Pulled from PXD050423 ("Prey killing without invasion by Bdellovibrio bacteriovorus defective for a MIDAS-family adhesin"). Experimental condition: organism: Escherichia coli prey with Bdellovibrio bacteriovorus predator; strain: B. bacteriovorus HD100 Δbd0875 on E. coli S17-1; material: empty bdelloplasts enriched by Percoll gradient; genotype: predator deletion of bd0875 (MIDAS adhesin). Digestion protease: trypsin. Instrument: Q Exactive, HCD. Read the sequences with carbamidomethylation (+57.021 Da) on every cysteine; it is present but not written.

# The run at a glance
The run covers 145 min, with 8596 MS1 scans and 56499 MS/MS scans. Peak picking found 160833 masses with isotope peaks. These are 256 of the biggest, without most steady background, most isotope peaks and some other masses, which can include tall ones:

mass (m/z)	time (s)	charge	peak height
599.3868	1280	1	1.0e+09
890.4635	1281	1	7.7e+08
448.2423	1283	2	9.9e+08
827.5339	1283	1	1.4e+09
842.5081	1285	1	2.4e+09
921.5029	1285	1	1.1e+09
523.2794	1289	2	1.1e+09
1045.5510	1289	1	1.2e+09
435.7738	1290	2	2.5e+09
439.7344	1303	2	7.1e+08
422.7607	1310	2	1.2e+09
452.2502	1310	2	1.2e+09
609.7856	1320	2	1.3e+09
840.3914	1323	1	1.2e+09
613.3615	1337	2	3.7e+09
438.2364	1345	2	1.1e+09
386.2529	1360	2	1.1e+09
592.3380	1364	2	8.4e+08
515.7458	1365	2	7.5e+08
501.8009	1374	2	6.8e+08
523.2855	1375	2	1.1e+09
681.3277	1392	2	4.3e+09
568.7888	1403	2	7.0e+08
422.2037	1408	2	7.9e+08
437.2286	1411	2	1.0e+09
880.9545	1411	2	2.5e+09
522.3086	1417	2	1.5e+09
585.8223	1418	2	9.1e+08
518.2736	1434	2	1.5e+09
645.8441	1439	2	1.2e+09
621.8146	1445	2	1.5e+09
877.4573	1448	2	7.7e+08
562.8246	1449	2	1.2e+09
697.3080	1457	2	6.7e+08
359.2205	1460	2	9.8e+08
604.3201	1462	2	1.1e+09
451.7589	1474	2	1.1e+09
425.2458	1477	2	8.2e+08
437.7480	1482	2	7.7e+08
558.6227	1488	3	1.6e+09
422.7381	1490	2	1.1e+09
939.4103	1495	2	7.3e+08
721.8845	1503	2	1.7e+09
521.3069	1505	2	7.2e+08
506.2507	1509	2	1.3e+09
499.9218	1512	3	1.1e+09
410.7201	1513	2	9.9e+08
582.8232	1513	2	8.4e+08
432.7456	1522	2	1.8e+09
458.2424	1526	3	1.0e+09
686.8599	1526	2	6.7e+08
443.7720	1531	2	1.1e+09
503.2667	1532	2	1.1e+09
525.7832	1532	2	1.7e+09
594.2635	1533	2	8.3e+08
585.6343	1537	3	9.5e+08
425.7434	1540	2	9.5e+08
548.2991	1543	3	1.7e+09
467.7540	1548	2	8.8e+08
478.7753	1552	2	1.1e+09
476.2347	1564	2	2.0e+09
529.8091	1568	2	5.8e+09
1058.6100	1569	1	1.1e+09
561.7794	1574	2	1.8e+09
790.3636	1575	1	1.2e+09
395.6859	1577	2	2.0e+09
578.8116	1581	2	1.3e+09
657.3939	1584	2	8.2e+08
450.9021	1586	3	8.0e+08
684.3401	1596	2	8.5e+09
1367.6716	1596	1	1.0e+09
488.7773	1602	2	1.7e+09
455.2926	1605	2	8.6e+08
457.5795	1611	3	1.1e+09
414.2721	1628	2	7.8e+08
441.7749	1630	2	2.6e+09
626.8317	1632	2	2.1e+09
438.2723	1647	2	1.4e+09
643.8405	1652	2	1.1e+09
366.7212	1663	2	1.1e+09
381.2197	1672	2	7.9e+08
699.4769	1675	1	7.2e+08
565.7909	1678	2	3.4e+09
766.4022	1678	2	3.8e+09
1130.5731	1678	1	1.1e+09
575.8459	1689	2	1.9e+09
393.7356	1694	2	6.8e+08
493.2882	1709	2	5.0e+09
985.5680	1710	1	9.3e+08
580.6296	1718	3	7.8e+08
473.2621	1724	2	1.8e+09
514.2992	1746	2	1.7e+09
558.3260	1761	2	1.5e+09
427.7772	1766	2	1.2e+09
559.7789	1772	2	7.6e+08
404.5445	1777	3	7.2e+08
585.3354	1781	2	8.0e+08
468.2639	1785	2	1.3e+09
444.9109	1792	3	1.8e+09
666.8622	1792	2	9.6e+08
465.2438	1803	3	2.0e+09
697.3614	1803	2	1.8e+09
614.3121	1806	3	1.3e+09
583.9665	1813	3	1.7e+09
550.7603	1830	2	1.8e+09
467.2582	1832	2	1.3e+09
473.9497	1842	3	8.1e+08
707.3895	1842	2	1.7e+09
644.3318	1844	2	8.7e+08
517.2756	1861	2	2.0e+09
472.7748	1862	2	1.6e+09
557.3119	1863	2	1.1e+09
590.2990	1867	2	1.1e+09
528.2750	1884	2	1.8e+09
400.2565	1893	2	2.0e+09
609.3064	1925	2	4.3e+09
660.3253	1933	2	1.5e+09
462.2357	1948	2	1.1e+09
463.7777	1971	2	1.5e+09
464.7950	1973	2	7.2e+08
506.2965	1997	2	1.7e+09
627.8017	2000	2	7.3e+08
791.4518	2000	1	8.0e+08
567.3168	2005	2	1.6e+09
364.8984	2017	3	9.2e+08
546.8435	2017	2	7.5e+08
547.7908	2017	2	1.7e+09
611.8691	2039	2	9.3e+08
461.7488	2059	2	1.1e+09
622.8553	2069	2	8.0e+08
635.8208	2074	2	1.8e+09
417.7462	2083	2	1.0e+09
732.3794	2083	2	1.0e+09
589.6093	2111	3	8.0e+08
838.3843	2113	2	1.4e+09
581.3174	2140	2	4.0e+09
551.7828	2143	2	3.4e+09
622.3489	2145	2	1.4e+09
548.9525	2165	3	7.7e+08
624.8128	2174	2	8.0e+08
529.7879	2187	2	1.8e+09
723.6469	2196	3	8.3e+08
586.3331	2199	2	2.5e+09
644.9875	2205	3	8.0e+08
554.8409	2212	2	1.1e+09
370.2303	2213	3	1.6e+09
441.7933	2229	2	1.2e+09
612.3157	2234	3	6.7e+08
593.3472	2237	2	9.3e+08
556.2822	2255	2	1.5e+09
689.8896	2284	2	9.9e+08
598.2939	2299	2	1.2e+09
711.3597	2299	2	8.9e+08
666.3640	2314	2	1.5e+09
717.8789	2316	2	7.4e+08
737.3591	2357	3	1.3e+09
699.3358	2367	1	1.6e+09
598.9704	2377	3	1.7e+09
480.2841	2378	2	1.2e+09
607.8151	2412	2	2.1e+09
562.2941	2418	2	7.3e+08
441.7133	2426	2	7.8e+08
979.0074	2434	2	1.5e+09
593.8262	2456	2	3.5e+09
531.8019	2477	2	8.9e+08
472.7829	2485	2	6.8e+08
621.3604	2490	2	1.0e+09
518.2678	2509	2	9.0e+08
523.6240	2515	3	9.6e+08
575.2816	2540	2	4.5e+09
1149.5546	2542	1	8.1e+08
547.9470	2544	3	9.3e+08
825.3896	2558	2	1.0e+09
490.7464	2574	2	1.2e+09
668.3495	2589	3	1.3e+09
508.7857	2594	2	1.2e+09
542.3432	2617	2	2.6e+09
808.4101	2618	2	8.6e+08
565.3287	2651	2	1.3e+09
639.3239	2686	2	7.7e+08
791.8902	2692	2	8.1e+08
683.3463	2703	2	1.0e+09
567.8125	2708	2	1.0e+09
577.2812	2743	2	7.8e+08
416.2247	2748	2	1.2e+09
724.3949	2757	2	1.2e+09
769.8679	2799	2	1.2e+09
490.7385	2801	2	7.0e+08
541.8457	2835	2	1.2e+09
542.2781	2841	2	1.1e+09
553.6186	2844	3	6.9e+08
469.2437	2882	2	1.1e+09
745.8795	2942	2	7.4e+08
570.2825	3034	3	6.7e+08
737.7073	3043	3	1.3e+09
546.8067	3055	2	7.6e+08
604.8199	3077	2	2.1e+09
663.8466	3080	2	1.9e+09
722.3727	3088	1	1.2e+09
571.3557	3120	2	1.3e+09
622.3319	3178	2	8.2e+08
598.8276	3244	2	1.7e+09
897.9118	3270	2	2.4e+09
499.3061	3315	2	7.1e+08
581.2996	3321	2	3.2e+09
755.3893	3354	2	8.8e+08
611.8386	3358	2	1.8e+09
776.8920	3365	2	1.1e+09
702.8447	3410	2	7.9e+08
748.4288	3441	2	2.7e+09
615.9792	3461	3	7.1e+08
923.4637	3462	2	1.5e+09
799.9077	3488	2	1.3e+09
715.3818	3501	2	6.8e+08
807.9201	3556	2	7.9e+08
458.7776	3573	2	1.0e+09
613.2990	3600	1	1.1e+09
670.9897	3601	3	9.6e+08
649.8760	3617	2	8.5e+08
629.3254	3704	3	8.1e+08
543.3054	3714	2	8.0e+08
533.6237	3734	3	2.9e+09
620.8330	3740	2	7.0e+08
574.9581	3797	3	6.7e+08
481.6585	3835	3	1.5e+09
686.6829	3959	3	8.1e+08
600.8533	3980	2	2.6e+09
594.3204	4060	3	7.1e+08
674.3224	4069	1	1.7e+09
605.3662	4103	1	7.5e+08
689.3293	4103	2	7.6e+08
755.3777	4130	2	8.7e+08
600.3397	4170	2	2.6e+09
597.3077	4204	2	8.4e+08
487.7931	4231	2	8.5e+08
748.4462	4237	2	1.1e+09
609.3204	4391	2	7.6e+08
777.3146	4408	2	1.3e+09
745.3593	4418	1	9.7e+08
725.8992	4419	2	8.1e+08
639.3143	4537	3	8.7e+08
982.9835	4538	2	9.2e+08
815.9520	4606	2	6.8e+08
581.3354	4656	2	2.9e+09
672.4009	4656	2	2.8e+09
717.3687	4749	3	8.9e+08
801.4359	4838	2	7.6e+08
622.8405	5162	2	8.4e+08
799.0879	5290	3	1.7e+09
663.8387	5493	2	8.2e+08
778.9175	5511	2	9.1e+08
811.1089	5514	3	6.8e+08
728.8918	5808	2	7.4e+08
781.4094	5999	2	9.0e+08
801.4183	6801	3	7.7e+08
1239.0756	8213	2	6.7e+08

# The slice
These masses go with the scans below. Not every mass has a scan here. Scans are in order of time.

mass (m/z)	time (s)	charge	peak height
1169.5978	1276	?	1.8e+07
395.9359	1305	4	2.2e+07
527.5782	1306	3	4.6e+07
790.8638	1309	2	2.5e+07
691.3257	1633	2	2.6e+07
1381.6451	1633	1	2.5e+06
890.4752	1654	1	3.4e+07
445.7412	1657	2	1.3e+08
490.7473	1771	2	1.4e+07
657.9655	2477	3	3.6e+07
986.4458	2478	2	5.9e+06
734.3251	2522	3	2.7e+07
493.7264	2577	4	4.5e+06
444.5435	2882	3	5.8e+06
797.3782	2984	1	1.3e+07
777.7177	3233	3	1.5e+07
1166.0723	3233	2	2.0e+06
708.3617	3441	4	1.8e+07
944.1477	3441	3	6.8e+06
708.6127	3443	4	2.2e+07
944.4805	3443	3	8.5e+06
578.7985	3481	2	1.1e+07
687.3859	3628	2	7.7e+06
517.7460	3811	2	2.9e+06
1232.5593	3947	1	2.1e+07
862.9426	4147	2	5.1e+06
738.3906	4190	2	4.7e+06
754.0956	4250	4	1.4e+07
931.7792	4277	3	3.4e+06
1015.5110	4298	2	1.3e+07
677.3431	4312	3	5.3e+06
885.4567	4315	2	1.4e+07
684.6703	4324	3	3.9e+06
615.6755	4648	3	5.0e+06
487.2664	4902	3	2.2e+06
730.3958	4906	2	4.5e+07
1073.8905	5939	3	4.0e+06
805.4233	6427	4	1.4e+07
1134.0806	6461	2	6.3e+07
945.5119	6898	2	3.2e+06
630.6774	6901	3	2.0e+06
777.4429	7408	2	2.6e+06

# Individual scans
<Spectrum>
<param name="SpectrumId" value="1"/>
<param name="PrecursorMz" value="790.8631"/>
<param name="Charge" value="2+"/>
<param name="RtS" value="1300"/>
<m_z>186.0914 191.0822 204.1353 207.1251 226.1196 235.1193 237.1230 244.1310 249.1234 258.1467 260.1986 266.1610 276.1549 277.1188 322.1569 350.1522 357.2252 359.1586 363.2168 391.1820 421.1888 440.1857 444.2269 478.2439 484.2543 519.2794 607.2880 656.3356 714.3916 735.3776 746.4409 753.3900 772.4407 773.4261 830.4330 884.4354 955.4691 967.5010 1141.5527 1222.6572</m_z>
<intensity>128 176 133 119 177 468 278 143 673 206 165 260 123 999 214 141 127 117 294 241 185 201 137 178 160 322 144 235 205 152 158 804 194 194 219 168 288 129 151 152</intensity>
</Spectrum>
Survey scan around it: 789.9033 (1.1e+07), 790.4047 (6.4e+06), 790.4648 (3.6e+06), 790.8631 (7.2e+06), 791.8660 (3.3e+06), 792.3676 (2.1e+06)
Match: FEYWAMPHKDEK
How sure: high, 99%
Explained peaks: 207.13: internal PH-CO, 235.12: internal PH, 244.13: internal KD, 249.12: a2, 258.15: y2-H2O, 266.16: internal HK, 276.15: y2, 277.12: b2, 322.16: internal YW-CO, 350.15: internal YW, 363.22: internal PHK, 391.18: y3, 421.19: internal YWA, 440.19: b3, 478.24: y8++, 519.28: y4, 607.29: internal PHKDE, 656.34: y5, 735.38: y6-H2O, 753.39: y6, 884.44: y7, 955.47: y8, 1141.55: y9

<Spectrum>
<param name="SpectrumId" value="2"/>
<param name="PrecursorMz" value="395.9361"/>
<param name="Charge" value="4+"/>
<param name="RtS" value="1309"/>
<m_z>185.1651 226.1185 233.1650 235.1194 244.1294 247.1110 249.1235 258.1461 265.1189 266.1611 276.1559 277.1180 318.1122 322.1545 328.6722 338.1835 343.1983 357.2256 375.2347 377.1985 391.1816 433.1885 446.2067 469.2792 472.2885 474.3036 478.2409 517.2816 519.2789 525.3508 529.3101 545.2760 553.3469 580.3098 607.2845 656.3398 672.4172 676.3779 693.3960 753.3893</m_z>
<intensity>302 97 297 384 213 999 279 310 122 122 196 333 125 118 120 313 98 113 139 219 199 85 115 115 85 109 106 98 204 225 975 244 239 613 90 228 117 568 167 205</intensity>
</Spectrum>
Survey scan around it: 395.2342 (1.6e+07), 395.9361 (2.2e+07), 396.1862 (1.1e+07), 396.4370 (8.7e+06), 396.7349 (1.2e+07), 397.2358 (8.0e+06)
The same neutral mass as scan 1, in a different charge state and at about the same time. The peaks in common include scan 1's b2, y2, y3, y4, y5, y6 and y8++.
Match: FEYWAMPHKDEK
How sure: high, 99%
Explained peaks: 249.12: a2, 258.15: y2-H2O, 276.16: y2, 277.12: b2, 328.67: y5++, 377.20: y6++, 391.18: y3, 478.24: y8++, 519.28: y4, 607.28: internal PHKDE, 656.34: y5, 753.39: y6
Likely also present: IFGPVTR (2+, m/z 395.23): 375.23: y3, 472.29: y4, 529.31: y5, 676.38: y6

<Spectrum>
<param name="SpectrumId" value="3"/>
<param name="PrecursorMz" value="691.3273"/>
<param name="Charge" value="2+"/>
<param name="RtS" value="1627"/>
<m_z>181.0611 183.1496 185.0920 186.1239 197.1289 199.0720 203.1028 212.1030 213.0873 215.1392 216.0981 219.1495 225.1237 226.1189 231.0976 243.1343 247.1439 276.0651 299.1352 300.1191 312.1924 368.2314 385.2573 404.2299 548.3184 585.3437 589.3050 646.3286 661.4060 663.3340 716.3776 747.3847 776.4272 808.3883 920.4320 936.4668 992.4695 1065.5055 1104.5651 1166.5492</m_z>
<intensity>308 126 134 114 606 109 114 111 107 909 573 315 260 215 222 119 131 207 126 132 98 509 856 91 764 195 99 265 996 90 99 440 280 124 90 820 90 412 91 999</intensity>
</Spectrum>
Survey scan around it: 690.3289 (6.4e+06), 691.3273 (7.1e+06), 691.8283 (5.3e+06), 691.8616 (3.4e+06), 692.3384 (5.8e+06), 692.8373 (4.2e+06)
Match: SQTECDIYPLR
How sure: high, 99%
Explained peaks: 199.07: b2-NH3, 203.10: internal TE-CO, 213.09: internal TE-H2O, 216.10: b2, 231.10: internal TE, 276.07: internal CD, 299.14: b3-H2O, 300.12: b3-NH3, 368.23: y3-NH3, 385.26: y3, 548.32: y4, 661.41: y5, 776.43: y6, 936.47: y7, 1065.51: y8, 1166.55: y9

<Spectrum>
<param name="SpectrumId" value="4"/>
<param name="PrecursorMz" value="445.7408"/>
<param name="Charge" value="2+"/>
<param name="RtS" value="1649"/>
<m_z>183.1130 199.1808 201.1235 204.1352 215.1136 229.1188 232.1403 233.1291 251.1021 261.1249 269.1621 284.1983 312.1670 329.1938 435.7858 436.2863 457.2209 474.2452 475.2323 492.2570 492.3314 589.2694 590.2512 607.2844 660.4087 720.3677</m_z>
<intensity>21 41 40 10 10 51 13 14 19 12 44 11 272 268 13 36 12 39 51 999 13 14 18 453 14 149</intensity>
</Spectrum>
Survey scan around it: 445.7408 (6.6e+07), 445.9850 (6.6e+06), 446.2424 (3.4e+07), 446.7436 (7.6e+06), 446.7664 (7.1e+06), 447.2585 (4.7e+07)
Match: GLIDYPGR
How sure: high, 99%
Explained peaks: 201.12: internal ID-CO, 215.11: y2-NH3, 229.12: internal ID, 232.14: y2, 233.13: internal YP-CO, 261.12: internal YP, 284.20: b3, 312.17: y3-NH3, 329.19: y3, 474.25: y4-H2O, 475.23: y4-NH3, 492.26: y4, 589.27: y5-H2O, 607.28: y5, 720.37: y6

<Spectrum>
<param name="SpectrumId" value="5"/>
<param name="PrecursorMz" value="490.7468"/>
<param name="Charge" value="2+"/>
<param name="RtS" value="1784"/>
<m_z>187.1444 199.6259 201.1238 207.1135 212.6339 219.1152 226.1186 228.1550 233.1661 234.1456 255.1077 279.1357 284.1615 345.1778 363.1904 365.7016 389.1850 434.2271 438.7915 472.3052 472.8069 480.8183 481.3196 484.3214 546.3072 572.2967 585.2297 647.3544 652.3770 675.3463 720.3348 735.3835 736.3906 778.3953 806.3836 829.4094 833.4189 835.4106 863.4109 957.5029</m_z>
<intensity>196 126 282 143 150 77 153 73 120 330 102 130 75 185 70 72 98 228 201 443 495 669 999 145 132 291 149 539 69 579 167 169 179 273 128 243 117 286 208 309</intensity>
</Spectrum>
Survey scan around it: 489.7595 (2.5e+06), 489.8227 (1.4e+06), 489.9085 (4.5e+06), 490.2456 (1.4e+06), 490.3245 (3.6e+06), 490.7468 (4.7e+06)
Match: FLREEMGV
How sure: high, 99%
Explained peaks: 233.17: a2, 546.31: b4, 647.35: a5, 675.35: b5, 720.33: y6, 778.40: a6, 806.38: b6, 833.42: y7, 835.41: a7, 863.41: b7

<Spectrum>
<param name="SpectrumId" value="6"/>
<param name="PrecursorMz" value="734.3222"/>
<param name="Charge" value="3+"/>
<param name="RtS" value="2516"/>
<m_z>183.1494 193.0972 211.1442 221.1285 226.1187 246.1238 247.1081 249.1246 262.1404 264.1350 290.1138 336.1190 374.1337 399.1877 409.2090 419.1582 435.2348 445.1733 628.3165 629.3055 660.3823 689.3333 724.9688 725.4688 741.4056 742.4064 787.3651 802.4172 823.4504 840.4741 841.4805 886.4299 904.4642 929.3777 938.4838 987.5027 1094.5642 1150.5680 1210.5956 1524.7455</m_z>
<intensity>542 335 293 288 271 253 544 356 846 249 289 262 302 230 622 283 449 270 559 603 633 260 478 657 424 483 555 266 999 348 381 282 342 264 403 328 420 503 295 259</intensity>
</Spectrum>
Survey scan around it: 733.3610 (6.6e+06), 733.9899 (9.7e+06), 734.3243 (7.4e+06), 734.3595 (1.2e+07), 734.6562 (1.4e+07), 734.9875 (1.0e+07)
Match: YYGGCEYVDIVEQLAIDR + a calcium ion in place of two protons (+37.947 Da) (site open)
How sure: low, 40%
Runners-up: none of these, low, 60%
Explained peaks: 1094.56: y9

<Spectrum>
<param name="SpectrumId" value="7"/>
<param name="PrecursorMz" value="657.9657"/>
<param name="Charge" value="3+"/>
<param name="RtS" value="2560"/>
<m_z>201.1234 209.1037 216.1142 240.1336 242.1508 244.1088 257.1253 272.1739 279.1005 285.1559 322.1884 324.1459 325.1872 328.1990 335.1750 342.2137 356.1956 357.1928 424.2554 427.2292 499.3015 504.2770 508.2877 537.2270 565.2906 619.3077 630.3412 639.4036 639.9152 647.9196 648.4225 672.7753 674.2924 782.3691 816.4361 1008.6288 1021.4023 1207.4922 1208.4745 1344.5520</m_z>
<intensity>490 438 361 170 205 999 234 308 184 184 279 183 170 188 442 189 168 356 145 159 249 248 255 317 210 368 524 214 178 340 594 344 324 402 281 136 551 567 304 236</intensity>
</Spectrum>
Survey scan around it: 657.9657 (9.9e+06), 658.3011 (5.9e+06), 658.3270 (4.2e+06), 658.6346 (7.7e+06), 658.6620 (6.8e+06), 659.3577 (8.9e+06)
Match: TVGWIAHWSEMHSDGMK
How sure: fairly high, 90%
Explained peaks: 201.12: b2, 240.13: b3-H2O, 322.19: internal IAH, 335.18: y3, 357.19: internal GWI, 537.23: y5, 672.78: y11++, 674.29: y6, 1021.40: y9, 1207.49: y10, 1344.55: y11

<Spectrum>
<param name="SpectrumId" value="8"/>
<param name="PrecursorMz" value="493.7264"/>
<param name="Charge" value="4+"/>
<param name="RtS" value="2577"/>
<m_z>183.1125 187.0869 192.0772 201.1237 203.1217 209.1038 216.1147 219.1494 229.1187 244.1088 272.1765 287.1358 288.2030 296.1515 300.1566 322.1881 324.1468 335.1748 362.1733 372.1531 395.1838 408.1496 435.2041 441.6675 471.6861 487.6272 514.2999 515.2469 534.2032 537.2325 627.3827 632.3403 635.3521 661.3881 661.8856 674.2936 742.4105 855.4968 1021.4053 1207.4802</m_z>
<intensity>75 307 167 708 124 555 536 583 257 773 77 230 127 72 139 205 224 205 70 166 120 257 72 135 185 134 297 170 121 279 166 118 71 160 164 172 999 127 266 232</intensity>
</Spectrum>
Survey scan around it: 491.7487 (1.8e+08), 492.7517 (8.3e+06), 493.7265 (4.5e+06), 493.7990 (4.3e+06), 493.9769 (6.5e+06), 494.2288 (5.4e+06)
The same neutral mass as scan 7, at another charge and at about the same time. Recurring here: scan 7's b2, y3, y5, y6, y9 and y10.
Match: TVGWIAHWSEMHSDGMK
How sure: fairly high, 90%
Explained peaks: 183.11: b2-H2O, 201.12: b2, 335.17: y3, 537.23: y5, 674.29: y6, 1021.41: y9, 1207.48: y10

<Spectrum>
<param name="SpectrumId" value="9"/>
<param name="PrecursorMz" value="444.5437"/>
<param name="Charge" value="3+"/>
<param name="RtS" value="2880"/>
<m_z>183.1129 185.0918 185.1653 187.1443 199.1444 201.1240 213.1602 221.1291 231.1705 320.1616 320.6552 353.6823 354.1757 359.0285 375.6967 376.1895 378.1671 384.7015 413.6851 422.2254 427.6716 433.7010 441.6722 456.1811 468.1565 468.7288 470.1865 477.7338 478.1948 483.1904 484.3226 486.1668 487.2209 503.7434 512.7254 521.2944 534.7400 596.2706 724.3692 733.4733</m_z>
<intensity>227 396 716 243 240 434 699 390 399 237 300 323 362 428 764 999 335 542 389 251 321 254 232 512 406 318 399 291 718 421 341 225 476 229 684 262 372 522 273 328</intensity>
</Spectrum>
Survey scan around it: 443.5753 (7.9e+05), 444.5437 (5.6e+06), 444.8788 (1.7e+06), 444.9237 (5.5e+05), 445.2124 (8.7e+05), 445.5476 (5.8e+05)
Match: not identified

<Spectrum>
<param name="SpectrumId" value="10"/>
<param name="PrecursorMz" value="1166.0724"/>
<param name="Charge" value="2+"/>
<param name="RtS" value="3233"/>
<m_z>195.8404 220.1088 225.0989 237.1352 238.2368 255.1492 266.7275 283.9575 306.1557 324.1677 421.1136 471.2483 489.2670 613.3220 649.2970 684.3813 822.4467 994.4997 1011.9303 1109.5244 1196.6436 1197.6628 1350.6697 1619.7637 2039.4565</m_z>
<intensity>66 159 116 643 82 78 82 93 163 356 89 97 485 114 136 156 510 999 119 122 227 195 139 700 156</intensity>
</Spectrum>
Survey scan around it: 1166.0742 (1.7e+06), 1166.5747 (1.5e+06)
Match: VHSIGFAPGDQLDGDYVNAVTR
How sure: fairly high, 90%
Explained peaks: 225.10: internal HS, 237.14: b2, 306.16: b3-H2O, 324.17: b3, 822.45: y7, 994.50: y9, 1350.67: y12, 1619.76: y15

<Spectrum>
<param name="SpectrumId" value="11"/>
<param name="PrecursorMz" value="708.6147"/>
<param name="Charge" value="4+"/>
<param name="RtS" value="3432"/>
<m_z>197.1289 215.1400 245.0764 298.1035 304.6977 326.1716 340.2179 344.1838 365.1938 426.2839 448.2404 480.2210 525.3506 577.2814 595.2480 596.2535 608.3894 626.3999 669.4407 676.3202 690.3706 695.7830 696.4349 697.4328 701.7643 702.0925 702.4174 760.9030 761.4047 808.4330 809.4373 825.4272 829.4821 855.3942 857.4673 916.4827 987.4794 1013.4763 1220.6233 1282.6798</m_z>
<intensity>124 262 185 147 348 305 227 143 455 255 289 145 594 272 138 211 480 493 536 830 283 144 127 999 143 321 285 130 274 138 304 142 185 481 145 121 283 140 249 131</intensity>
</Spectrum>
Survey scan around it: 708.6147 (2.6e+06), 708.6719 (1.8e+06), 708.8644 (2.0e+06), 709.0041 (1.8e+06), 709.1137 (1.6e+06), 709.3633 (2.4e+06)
Match: RVVAVTACPTGVAHTFMAAEAIETEAK via the M+1 peak
How sure: fairly high, 90%
Explained peaks: 304.70: b6-H2O++, 326.17: internal IET-H2O, 340.22: b7-H2O++, 344.18: internal IET, 365.19: internal GVAH, 426.28: b4, 448.24: y4, 525.35: b5, 577.28: y5, 608.39: b6-H2O, 626.40: b6, 669.44: a7, 690.37: y6, 697.43: b7, 760.90: b15++, 761.40: y7, 825.43: b16-H2O++, 857.47: b8, 987.48: y19++, 1282.68: b13

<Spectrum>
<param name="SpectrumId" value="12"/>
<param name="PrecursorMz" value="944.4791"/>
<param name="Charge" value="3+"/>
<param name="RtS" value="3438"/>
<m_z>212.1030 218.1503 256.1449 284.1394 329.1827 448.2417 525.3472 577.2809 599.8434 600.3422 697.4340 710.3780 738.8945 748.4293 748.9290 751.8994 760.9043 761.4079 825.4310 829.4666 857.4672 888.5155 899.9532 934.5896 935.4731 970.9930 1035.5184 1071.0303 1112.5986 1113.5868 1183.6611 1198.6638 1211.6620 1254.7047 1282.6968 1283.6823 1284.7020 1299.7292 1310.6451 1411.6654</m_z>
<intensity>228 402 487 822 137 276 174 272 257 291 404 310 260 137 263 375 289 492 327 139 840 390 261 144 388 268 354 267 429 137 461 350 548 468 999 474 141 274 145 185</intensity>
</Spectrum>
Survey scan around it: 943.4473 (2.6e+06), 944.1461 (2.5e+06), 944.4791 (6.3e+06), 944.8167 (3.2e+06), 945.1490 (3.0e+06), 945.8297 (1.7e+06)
Match: RVVAVTACPTGVAHTFMAAEAIETEAK via the M+1 peak
How sure: high, 99%
Explained peaks: 218.15: y2, 329.18: y3-H2O, 448.24: y4, 525.35: b5, 577.28: y5, 697.43: b7, 710.38: b14++, 751.90: b15-H2O++, 760.90: b15++, 761.41: y7, 825.43: b16-H2O++, 829.47: a8, 857.47: b8, 899.95: b17++, 935.47: b18++, 970.99: b19++, 1035.52: b20++, 1071.03: b21++, 1112.60: b11, 1183.66: a12, 1211.66: b12, 1254.70: a13, 1282.70: b13, 1310.65: y12, 1411.67: y13

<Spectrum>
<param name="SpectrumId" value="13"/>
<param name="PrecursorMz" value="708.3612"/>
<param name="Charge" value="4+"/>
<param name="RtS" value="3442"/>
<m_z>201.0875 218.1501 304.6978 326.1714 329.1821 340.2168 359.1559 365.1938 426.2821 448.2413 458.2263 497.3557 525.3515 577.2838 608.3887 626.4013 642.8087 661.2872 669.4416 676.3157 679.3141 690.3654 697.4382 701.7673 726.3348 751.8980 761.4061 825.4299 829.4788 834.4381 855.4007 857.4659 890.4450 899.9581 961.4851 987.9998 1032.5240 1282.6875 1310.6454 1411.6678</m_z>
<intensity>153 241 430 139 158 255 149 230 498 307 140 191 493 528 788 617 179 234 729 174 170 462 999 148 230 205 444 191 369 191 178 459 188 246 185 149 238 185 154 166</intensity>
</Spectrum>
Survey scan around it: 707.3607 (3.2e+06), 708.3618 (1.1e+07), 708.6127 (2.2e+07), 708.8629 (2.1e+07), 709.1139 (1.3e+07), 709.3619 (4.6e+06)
Match: RVVAVTACPTGVAHTFMAAEAIETEAK
How sure: high, 99%
Explained peaks: 201.09: internal AE, 218.15: y2, 304.70: b6-H2O++, 329.18: y3-H2O, 340.22: b7-H2O++, 365.19: internal GVAH, 426.28: b4, 448.24: y4, 497.36: a5, 525.35: b5, 577.28: y5, 608.39: b6-H2O, 626.40: b6, 669.44: a7, 690.37: y6, 697.44: b7, 751.90: b15-H2O++, 761.41: y7, 825.43: b16-H2O++, 834.44: b16++, 857.47: b8, 890.45: y8, 899.96: b17++, 961.49: y9, 1032.52: y10, 1282.69: b13, 1310.65: y12, 1411.67: y13

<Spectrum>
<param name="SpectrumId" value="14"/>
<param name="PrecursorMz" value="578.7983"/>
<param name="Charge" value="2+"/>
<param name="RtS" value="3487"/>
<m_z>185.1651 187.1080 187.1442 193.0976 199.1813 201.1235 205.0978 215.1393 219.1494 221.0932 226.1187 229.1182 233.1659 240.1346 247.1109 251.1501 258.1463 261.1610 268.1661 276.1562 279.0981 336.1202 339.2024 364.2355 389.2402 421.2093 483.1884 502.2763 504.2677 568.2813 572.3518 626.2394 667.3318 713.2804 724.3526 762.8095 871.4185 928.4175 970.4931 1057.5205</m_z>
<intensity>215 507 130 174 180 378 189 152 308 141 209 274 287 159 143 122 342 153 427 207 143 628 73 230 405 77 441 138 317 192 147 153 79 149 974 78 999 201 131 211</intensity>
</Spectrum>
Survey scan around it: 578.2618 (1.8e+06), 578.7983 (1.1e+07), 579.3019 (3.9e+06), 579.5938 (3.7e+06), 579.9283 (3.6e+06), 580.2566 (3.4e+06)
Match: VSVFGYDLEK
How sure: high, 99%
Explained peaks: 187.11: b2, 193.10: internal GY-CO, 201.12: internal DL-CO, 205.10: internal FG, 221.09: internal GY, 229.12: internal DL, 258.15: y2-H2O, 268.17: b3-H2O, 276.16: y2, 279.10: internal YD, 336.12: internal GYD, 389.24: y3, 483.19: internal FGYD, 504.27: y4, 667.33: y5, 724.35: y6, 871.42: y7, 970.49: y8, 1057.52: y9

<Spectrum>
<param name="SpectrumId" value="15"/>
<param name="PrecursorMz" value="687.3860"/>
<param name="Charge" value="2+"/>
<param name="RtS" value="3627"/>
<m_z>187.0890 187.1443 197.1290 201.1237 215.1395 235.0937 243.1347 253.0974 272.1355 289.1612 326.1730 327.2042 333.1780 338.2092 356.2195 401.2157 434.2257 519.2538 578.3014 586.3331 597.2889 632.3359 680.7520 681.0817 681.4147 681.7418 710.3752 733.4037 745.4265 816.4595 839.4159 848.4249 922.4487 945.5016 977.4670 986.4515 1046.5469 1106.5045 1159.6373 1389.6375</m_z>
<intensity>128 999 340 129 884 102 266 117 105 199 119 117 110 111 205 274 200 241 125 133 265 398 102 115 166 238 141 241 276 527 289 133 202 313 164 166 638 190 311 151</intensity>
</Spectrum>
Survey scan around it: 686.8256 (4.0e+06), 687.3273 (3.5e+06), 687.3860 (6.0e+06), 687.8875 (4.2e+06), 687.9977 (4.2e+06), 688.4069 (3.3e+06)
Match: TLLTEAILTENR
How sure: high, 99%
Explained peaks: 187.14: a2, 197.13: b2-H2O, 215.14: b2, 272.14: y2-NH3, 289.16: y2, 519.25: y4, 632.34: y5, 745.43: y6, 816.46: y7, 945.50: y8, 1046.55: y9, 1159.64: y10

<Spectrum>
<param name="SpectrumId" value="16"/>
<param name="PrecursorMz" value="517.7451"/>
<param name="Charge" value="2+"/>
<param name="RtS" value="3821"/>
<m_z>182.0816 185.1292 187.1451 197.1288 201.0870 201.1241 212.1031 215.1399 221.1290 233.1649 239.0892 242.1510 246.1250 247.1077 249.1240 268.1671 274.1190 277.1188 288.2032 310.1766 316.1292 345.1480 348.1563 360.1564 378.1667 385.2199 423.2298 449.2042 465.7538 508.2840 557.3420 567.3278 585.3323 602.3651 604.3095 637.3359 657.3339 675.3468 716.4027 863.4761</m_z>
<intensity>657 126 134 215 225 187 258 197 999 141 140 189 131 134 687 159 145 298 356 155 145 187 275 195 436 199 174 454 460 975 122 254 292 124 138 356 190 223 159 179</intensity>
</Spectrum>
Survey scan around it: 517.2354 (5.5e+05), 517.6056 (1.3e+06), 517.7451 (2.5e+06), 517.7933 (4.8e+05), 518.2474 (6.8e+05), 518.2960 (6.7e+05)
Match: TFEAIQYY
How sure: high, 98%
Explained peaks: 182.08: y1, 221.13: a2, 249.12: b2, 345.15: y2, 348.16: internal FEA, 360.16: b3-H2O, 378.17: b3, 449.20: b4

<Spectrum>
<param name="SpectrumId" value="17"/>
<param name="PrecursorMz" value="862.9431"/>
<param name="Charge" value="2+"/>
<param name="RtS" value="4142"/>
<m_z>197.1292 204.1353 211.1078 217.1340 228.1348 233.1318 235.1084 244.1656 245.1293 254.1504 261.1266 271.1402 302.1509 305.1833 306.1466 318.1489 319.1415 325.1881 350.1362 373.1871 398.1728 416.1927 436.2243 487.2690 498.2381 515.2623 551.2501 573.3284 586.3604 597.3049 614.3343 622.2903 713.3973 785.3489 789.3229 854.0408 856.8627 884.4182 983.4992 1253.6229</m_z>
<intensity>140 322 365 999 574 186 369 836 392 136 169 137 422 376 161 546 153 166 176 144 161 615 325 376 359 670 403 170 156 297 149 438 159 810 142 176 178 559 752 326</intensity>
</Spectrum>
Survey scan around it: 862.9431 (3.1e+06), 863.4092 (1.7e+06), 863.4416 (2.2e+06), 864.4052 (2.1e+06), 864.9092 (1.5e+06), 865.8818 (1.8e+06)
Match: VQPFGNVVVYADMTGK
How sure: high, 99%
Explained peaks: 204.14: y2, 211.11: b2-NH3, 228.13: b2, 271.14: internal GNV, 302.15: internal PFG, 305.18: y3, 319.14: internal FGN, 325.19: b3, 350.14: internal YAD, 373.19: internal QPF, 416.19: internal PFGN, 436.22: y4, 515.26: internal PFGNV, 551.25: y5, 614.33: internal PFGNVV, 622.29: y6, 785.35: y7, 884.42: y8, 983.50: y9, 1253.62: y12

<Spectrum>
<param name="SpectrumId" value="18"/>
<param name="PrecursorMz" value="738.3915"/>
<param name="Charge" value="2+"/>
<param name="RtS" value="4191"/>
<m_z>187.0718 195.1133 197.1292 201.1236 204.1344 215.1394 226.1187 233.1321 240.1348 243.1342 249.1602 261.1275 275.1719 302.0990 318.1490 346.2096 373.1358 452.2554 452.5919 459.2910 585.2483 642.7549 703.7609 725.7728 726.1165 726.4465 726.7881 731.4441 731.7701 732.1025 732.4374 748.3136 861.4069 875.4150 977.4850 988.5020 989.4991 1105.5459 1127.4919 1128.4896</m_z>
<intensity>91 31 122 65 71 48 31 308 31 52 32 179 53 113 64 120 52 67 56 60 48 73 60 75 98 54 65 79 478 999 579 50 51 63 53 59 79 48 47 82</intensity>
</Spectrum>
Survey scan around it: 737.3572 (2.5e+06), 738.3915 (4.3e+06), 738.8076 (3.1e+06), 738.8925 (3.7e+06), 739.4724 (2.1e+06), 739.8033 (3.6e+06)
Match: M[Oxidation]LGADSALEIIAAGK
How sure: fairly high, 90%
Explained peaks: 197.13: b2-CH4SO, 204.13: y2, 233.13: a2, 261.13: b2, 275.17: y3, 318.15: b3, 346.21: y4, 459.29: y5

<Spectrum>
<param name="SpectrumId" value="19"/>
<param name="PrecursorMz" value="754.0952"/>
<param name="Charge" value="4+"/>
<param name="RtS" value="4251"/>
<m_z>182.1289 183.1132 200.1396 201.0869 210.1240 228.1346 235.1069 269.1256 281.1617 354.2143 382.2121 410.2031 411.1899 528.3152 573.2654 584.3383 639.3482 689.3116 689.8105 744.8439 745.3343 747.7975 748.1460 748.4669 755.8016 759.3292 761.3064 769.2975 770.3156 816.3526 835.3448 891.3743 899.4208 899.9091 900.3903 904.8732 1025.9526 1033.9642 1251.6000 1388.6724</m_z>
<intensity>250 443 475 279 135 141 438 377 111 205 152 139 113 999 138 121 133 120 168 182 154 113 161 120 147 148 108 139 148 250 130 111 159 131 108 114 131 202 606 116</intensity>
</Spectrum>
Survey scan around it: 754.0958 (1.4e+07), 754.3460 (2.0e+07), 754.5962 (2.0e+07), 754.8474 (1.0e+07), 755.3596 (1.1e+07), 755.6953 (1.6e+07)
Match: QVAEYADGIGPDYHMLIEETSQPGNIK, carrying a calcium ion in place of two protons (+37.947 Da) at an undetermined site
How sure: low, 40%
Runners-up: none of these, low, 60%
Explained peaks: 200.14: a2, 210.12: b2-H2O, 228.13: b2, 269.13: internal PGN, 281.16: b3-H2O, 410.20: b4-H2O, 411.19: b4-NH3, 528.32: y5, 573.27: b5-H2O, 639.35: y6-NH3, 759.33: b7-H2O, 769.30: b14-NH3++, 816.35: b8-H2O, 891.37: b16-NH3++, 1033.96: y18++

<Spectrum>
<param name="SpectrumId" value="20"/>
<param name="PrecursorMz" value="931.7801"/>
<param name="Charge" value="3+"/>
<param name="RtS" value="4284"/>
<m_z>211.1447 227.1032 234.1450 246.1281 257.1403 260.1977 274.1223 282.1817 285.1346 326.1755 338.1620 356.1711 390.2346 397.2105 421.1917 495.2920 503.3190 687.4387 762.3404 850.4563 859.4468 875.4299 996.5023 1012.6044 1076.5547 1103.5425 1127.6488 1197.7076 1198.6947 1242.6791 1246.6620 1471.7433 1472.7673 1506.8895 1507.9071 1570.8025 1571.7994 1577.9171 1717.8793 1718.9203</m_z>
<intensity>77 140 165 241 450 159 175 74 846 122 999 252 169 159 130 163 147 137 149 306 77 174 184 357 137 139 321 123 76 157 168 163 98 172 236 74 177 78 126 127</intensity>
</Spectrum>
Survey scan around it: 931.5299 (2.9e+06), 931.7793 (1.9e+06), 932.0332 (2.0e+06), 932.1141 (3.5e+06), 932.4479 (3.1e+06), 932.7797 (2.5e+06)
Match: TANGCEAVCIFVNDDGSRPVLEELK
How sure: fairly high, 90%
Explained peaks: 260.20: y2, 859.45: y15++, 1127.65: y10, 1242.68: y11, 1471.74: y13, 1570.80: y14, 1717.88: y15

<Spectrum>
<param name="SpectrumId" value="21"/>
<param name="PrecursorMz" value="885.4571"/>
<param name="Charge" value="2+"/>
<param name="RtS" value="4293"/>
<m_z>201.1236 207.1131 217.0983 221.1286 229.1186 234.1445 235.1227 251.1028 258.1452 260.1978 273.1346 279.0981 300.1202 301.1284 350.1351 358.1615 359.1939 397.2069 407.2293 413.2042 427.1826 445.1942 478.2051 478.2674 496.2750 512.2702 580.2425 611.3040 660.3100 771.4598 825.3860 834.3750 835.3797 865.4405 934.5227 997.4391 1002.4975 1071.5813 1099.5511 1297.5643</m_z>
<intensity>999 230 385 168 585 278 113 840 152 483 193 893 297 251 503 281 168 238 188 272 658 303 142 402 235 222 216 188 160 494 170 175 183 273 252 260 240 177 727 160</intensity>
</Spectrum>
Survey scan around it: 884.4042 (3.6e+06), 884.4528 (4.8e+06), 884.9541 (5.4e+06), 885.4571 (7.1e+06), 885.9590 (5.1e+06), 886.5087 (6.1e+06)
Match: DIESLLPHNESLFQK
How sure: fairly high, 90%
Explained peaks: 201.12: a2, 229.12: b2, 258.15: y2-NH3, 358.16: b3, 427.18: b4-H2O, 445.19: b4, 478.21: internal PHNE, 865.44: y7, 1002.50: y8, 1099.55: y9

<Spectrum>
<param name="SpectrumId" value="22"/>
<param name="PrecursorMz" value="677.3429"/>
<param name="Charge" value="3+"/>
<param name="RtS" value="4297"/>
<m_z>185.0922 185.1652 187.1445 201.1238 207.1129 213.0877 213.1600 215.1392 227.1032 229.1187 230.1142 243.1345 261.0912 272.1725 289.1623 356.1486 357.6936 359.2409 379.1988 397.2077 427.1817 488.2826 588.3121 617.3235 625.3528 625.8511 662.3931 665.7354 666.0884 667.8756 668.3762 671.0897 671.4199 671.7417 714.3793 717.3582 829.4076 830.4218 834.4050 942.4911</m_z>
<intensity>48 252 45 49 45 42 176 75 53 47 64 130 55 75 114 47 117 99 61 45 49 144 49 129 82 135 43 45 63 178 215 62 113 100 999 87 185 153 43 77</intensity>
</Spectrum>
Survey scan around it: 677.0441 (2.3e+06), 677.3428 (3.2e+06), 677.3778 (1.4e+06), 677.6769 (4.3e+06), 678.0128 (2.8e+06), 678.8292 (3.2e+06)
Match: LVIEMETNGTIDPEEAIR
How sure: fairly high, 90%
Explained peaks: 185.09: internal DP-CO, 185.17: a2, 187.14: internal TI-CO, 201.12: internal ID-CO, 213.09: internal DP, 213.16: b2, 215.14: internal TI, 227.10: internal PE, 229.12: internal ID, 243.13: internal IE, 261.09: internal EM, 356.15: internal PEE, 357.69: y6++, 359.24: y3, 427.18: internal PEEA, 488.28: y4, 617.32: y5, 714.38: y6, 829.41: y7, 942.49: y8

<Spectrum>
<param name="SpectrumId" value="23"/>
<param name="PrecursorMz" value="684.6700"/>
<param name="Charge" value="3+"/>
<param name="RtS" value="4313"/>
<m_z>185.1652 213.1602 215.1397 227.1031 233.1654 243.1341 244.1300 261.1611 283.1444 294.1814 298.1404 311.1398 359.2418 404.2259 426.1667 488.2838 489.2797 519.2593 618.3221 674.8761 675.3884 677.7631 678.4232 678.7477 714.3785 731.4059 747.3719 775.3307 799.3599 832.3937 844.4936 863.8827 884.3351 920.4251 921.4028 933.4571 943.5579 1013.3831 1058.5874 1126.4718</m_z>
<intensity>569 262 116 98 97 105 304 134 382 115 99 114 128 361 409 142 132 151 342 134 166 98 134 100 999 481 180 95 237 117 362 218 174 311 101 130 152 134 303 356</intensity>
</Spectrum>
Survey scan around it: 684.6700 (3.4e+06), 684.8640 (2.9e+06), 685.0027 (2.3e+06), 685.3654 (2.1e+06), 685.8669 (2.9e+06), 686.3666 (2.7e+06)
Match: LVIEMETNGTIDPEEAIR and a sodium ion in place of a proton (+21.982 Da), position not fixed by the fragments
How sure: low, 40%
Runners-up: none of these, low, 60%
Explained peaks: 185.17: a2, 213.16: b2, 359.24: y3, 488.28: y4, 714.38: y6, 799.36: y14++, 863.88: y15++, 920.43: y16++

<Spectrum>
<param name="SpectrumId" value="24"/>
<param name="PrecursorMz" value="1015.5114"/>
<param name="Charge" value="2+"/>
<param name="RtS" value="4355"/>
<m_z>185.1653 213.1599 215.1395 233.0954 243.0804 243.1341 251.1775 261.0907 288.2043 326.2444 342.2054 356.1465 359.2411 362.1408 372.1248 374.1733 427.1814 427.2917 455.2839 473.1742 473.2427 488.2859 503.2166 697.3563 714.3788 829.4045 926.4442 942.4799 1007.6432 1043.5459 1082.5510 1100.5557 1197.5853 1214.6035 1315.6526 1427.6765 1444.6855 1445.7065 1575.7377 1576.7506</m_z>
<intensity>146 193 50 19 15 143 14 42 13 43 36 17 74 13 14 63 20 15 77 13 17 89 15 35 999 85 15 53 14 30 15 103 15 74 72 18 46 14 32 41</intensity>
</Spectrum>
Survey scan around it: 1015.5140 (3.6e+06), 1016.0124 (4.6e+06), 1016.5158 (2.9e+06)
The same neutral mass as scan 22, at another charge. Recurring here: that scan's b2, y3, y4, y6, y7 and y8.
Match: LVIEMETNGTIDPEEAIR
How sure: high, 99%
Explained peaks: 185.17: a2, 213.16: b2, 215.14: internal TI, 233.10: internal EM-CO, 243.08: internal EM-H2O, 243.13: internal IE, 261.09: internal EM, 288.20: y2, 326.24: b3, 342.21: internal VIE, 356.15: internal PEE, 359.24: y3, 362.14: internal MET, 374.17: internal IEM, 427.18: internal PEEA, 427.29: a4, 455.28: b4, 473.24: internal VIEM, 488.29: y4, 503.22: internal IEME, 697.36: b6-H2O, 714.38: y6, 829.40: y7, 942.48: y8, 1043.55: y9, 1082.55: y10-H2O, 1100.56: y10, 1197.59: y11-NH3, 1214.60: y11, 1315.65: y12, 1427.68: y13-NH3, 1444.69: y13, 1575.74: y14, 1576.75: y14 iso1

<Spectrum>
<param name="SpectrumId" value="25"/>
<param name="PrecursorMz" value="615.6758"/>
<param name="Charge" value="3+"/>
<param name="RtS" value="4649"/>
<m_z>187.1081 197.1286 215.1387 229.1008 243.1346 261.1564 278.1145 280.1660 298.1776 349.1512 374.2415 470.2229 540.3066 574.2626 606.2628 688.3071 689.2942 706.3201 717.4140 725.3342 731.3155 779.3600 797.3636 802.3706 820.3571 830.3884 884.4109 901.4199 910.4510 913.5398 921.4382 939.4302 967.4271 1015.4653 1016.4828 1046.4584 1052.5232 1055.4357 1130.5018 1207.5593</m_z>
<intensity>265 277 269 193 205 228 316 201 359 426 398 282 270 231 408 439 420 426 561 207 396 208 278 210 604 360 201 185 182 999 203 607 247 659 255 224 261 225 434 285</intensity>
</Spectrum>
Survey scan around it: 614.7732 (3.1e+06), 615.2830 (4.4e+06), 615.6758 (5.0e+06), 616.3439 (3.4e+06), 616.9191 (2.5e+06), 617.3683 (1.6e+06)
Match: QYATQNIIPVTLELGGK
How sure: fairly high, 90%
Explained peaks: 187.11: y2-NH3, 261.16: y3, 280.17: internal PVT-H2O, 298.18: internal PVT, 374.24: y4, 540.31: internal PVTLE, 574.26: b5-H2O, 688.31: b6-H2O, 689.29: b6-NH3, 706.32: b6, 717.41: y7, 802.37: b7-NH3, 913.54: y9

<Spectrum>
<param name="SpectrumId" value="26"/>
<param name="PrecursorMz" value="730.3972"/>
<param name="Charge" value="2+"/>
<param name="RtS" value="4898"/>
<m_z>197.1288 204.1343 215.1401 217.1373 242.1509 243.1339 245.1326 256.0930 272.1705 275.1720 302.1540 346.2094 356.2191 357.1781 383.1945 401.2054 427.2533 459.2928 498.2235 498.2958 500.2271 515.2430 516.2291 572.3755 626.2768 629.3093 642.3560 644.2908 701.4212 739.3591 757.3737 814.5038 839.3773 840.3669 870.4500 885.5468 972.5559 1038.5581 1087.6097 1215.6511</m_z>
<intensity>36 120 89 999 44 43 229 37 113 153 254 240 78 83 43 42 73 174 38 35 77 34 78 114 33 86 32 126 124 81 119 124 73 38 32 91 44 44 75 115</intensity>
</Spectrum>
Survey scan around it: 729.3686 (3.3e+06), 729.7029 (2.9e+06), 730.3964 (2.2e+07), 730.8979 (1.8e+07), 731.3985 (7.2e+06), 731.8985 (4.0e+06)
Compared with scan 18, the neutral mass is about 15.99 Da lighter. The peaks in common include scan 18's y2, y3, y4 and y5. Shifted by that mass: that scan's b2 to 245.13, b3 to 302.15.
Match: MLGADSALEIIAAGK
How sure: high, 99%
Explained peaks: 204.13: y2, 215.14: internal LE-CO, 217.14: a2, 242.15: internal LGA, 243.13: internal LE, 245.13: b2, 275.17: y3, 302.15: b3, 346.21: y4, 356.22: internal LEI, 357.18: internal LGAD, 401.21: internal SALE, 427.25: internal ALEI, 459.29: y5, 572.38: y6, 701.42: y7, 814.50: y8, 885.55: y9, 1087.61: y11, 1215.65: y13

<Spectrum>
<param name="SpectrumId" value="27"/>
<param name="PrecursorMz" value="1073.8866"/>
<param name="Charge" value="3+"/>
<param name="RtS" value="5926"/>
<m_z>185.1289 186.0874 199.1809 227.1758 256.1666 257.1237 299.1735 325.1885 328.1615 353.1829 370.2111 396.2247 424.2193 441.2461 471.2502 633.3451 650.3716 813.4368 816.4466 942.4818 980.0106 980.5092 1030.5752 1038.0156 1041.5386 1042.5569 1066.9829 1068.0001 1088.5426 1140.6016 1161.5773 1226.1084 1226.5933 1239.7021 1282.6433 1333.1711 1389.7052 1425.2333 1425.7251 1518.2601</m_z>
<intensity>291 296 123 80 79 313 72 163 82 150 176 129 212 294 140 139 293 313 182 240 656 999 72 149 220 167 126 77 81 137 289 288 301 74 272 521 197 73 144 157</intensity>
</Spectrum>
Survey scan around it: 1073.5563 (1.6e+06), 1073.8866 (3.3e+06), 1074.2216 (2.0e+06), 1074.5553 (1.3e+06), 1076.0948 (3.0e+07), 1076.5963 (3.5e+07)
Match: AIANAITLEFTDGTRFEEVVVEYPIGHAR via the M+1 peak
How sure: high, 98%
Explained peaks: 185.13: b2, 186.09: internal AN, 256.17: b3, 257.12: internal ANA, 299.17: internal IAN, 353.18: b4-NH3, 370.21: b4, 424.22: b5-NH3, 441.25: b5, 633.35: y6-NH3, 650.37: y6, 813.44: y7, 942.48: y8, 980.01: y17++, 980.51: y17++ iso1, 1041.54: y9, 1161.58: y20++, 1226.11: y21++, 1239.70: y11, 1282.64: y22++, 1333.17: y23++, 1389.71: y24++, 1425.23: y25++, 1425.73: y25++ iso1

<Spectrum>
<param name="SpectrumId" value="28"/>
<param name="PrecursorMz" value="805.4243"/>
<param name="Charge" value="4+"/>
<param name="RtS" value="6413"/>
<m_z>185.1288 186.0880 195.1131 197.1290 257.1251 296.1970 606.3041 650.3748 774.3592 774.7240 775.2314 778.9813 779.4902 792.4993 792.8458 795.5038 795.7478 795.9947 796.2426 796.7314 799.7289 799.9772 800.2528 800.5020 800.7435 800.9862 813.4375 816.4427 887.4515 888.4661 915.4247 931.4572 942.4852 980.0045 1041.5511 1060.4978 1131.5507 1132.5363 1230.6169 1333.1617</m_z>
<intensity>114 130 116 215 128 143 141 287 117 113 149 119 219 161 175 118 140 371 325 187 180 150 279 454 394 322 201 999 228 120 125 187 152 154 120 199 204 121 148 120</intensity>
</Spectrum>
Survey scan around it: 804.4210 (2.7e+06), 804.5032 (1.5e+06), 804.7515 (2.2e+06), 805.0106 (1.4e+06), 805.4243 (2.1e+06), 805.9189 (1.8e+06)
Match: AIANAITLEFTDGTRFEEVVVEYPIGHAR
How sure: fairly high, 90%
Explained peaks: 185.13: b2, 650.37: y6, 774.72: y20+++, 813.44: y7, 942.49: y8, 980.00: y17++, 1041.55: y9, 1333.16: y23++

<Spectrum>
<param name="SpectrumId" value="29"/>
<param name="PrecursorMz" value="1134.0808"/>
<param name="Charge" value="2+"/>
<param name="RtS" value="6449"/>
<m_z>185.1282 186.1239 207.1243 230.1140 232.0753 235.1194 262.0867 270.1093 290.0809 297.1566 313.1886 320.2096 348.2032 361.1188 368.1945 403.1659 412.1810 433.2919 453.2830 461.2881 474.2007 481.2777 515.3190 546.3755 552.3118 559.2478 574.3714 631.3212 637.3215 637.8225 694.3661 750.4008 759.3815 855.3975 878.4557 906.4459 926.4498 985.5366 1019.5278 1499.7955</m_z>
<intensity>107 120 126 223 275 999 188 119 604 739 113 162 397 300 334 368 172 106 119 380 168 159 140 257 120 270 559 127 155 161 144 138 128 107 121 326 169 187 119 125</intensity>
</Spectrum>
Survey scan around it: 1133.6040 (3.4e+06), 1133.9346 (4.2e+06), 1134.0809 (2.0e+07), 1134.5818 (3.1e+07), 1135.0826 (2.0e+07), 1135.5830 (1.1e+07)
Match: LLPHIPADQFPAQALACELY
How sure: low, 60%
Runners-up: none of these, low, 40%
Explained peaks: 433.29: a4, 461.29: b4, 546.38: a5, 574.37: b5, 750.40: b14++, 985.54: b9, 1499.80: b14

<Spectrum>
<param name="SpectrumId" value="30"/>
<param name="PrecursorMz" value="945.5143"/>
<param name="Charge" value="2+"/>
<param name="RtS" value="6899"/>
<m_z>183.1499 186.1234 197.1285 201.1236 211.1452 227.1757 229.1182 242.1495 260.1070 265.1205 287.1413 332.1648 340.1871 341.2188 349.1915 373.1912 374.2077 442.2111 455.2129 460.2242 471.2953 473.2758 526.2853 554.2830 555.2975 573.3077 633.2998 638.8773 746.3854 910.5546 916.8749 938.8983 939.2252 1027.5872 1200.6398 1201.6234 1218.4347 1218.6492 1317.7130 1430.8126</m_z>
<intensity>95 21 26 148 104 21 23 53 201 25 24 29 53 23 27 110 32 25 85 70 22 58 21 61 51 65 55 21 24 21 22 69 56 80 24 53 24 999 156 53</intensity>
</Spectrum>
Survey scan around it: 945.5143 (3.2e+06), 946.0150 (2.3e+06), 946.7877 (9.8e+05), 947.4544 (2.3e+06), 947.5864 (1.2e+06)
Match: SLMQLVPIYVLSANGER
How sure: fairly high, 90%
Explained peaks: 183.15: internal PI-CO, 197.13: internal VP, 201.12: b2, 211.15: internal PI, 242.15: internal QL, 260.11: internal MQ, 332.16: b3, 341.22: internal QLV, 373.19: internal LMQ, 374.21: internal PIY, 442.21: b4-H2O, 460.22: b4, 473.28: internal VPIY, 555.30: b5-H2O, 573.31: b5, 633.30: y6, 746.39: y7, 1200.64: y11-H2O, 1201.62: y11-NH3, 1218.65: y11, 1317.71: y12, 1430.81: y13

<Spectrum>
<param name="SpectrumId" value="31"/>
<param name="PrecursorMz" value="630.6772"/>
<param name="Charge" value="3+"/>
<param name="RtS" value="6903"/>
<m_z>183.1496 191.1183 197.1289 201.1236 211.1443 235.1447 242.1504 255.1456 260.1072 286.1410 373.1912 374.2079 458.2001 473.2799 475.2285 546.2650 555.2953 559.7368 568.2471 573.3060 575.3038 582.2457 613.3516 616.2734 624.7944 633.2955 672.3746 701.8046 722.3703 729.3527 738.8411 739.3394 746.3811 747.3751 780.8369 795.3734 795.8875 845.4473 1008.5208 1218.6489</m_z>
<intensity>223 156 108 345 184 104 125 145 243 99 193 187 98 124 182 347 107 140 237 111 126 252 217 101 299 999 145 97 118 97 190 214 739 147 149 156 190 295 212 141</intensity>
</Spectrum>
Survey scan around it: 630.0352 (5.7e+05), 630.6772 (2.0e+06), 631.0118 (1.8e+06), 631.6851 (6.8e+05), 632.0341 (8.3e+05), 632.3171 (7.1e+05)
The same neutral mass as scan 30, at another charge and at about the same time. Shared peaks include scan 30's b2, b5, y6, y7 and y11.
Match: SLMQLVPIYVLSANGER
How sure: high, 99%
Explained peaks: 183.15: internal PI-CO, 197.13: internal VP, 201.12: b2, 211.14: internal PI, 242.15: internal QL, 260.11: internal MQ, 373.19: internal LMQ, 374.21: internal PIY, 458.20: y4-NH3, 473.28: internal VPIY, 475.23: y4, 546.27: y5, 555.30: b5-H2O, 573.31: b5, 616.27: y6-NH3, 633.30: y6, 672.37: b6, 729.35: y7-NH3, 746.38: y7, 845.45: y8, 1008.52: y9, 1218.65: y11

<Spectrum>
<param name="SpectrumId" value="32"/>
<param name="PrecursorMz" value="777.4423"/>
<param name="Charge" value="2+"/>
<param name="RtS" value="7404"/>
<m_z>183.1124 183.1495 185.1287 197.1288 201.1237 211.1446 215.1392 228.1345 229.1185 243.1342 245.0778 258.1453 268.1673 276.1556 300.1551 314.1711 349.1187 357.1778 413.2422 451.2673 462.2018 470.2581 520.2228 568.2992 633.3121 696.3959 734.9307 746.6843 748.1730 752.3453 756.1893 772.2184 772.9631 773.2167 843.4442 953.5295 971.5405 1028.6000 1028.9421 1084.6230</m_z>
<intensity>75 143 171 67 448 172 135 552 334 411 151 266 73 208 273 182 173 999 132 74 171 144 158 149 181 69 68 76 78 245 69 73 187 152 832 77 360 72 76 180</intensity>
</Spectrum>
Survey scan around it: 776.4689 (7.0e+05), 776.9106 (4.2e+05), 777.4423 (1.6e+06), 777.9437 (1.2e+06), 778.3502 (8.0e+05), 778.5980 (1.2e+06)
Match: [Carbamyl]-ALELLKPLLEDEK
How sure: medium, 80%
Runners-up: none of these, very low, 20%
Explained peaks: 183.15: internal PL-CO, 211.14: internal PL, 215.14: internal LE-CO, 228.13: b2, 243.13: internal LE, 245.08: internal ED, 258.15: y2-H2O, 276.16: y2, 357.18: b3, 470.26: b4, 520.22: y4, 568.30: internal PLLED, 633.31: y5, 843.44: y7, 953.53: y8-H2O, 971.54: y8, 1084.62: y9

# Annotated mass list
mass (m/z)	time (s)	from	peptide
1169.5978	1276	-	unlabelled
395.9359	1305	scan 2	FEYWAMPHKDEK
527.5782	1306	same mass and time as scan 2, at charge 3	FEYWAMPHKDEK
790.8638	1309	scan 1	FEYWAMPHKDEK
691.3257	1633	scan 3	SQTECDIYPLR
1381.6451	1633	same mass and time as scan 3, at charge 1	SQTECDIYPLR
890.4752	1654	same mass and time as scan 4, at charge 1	GLIDYPGR
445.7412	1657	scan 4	GLIDYPGR
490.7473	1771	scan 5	FLREEMGV
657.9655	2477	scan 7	TVGWIAHWSEMHSDGMK
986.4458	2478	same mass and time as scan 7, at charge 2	TVGWIAHWSEMHSDGMK
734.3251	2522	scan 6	YYGGCEYVDIVEQLAIDR plus a calcium ion in place of two protons (+37.947 Da), site not determined (only a guess)
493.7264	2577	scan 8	TVGWIAHWSEMHSDGMK
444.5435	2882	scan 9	unlabelled
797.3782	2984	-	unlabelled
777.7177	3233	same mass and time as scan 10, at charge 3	VHSIGFAPGDQLDGDYVNAVTR
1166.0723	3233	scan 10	VHSIGFAPGDQLDGDYVNAVTR
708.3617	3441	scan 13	RVVAVTACPTGVAHTFMAAEAIETEAK
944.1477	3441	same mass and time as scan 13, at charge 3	RVVAVTACPTGVAHTFMAAEAIETEAK
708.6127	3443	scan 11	RVVAVTACPTGVAHTFMAAEAIETEAK via the M+1 peak
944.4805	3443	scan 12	RVVAVTACPTGVAHTFMAAEAIETEAK via the M+1 peak
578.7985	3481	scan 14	VSVFGYDLEK
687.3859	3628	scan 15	TLLTEAILTENR
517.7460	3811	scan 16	TFEAIQYY
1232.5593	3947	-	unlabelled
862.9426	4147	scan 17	VQPFGNVVVYADMTGK
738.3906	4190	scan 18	M[Oxidation]LGADSALEIIAAGK
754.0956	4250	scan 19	QVAEYADGIGPDYHMLIEETSQPGNIK with a calcium ion in place of two protons (+37.947 Da); the site is not settled (only a guess)
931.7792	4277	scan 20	TANGCEAVCIFVNDDGSRPVLEELK
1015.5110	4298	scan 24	LVIEMETNGTIDPEEAIR
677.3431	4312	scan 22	LVIEMETNGTIDPEEAIR
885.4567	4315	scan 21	DIESLLPHNESLFQK
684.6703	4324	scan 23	LVIEMETNGTIDPEEAIR with a sodium ion in place of a proton (+21.982 Da) (unlocalised) (only a guess)
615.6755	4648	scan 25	QYATQNIIPVTLELGGK
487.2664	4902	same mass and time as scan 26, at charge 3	MLGADSALEIIAAGK
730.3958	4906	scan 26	MLGADSALEIIAAGK
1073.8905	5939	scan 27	AIANAITLEFTDGTRFEEVVVEYPIGHAR via the M+1 peak
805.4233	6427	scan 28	AIANAITLEFTDGTRFEEVVVEYPIGHAR
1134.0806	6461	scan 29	LLPHIPADQFPAQALACELY (uncertain)
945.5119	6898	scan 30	SLMQLVPIYVLSANGER
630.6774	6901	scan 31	SLMQLVPIYVLSANGER
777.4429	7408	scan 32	[Carbamyl]-ALELLKPLLEDEK (uncertain)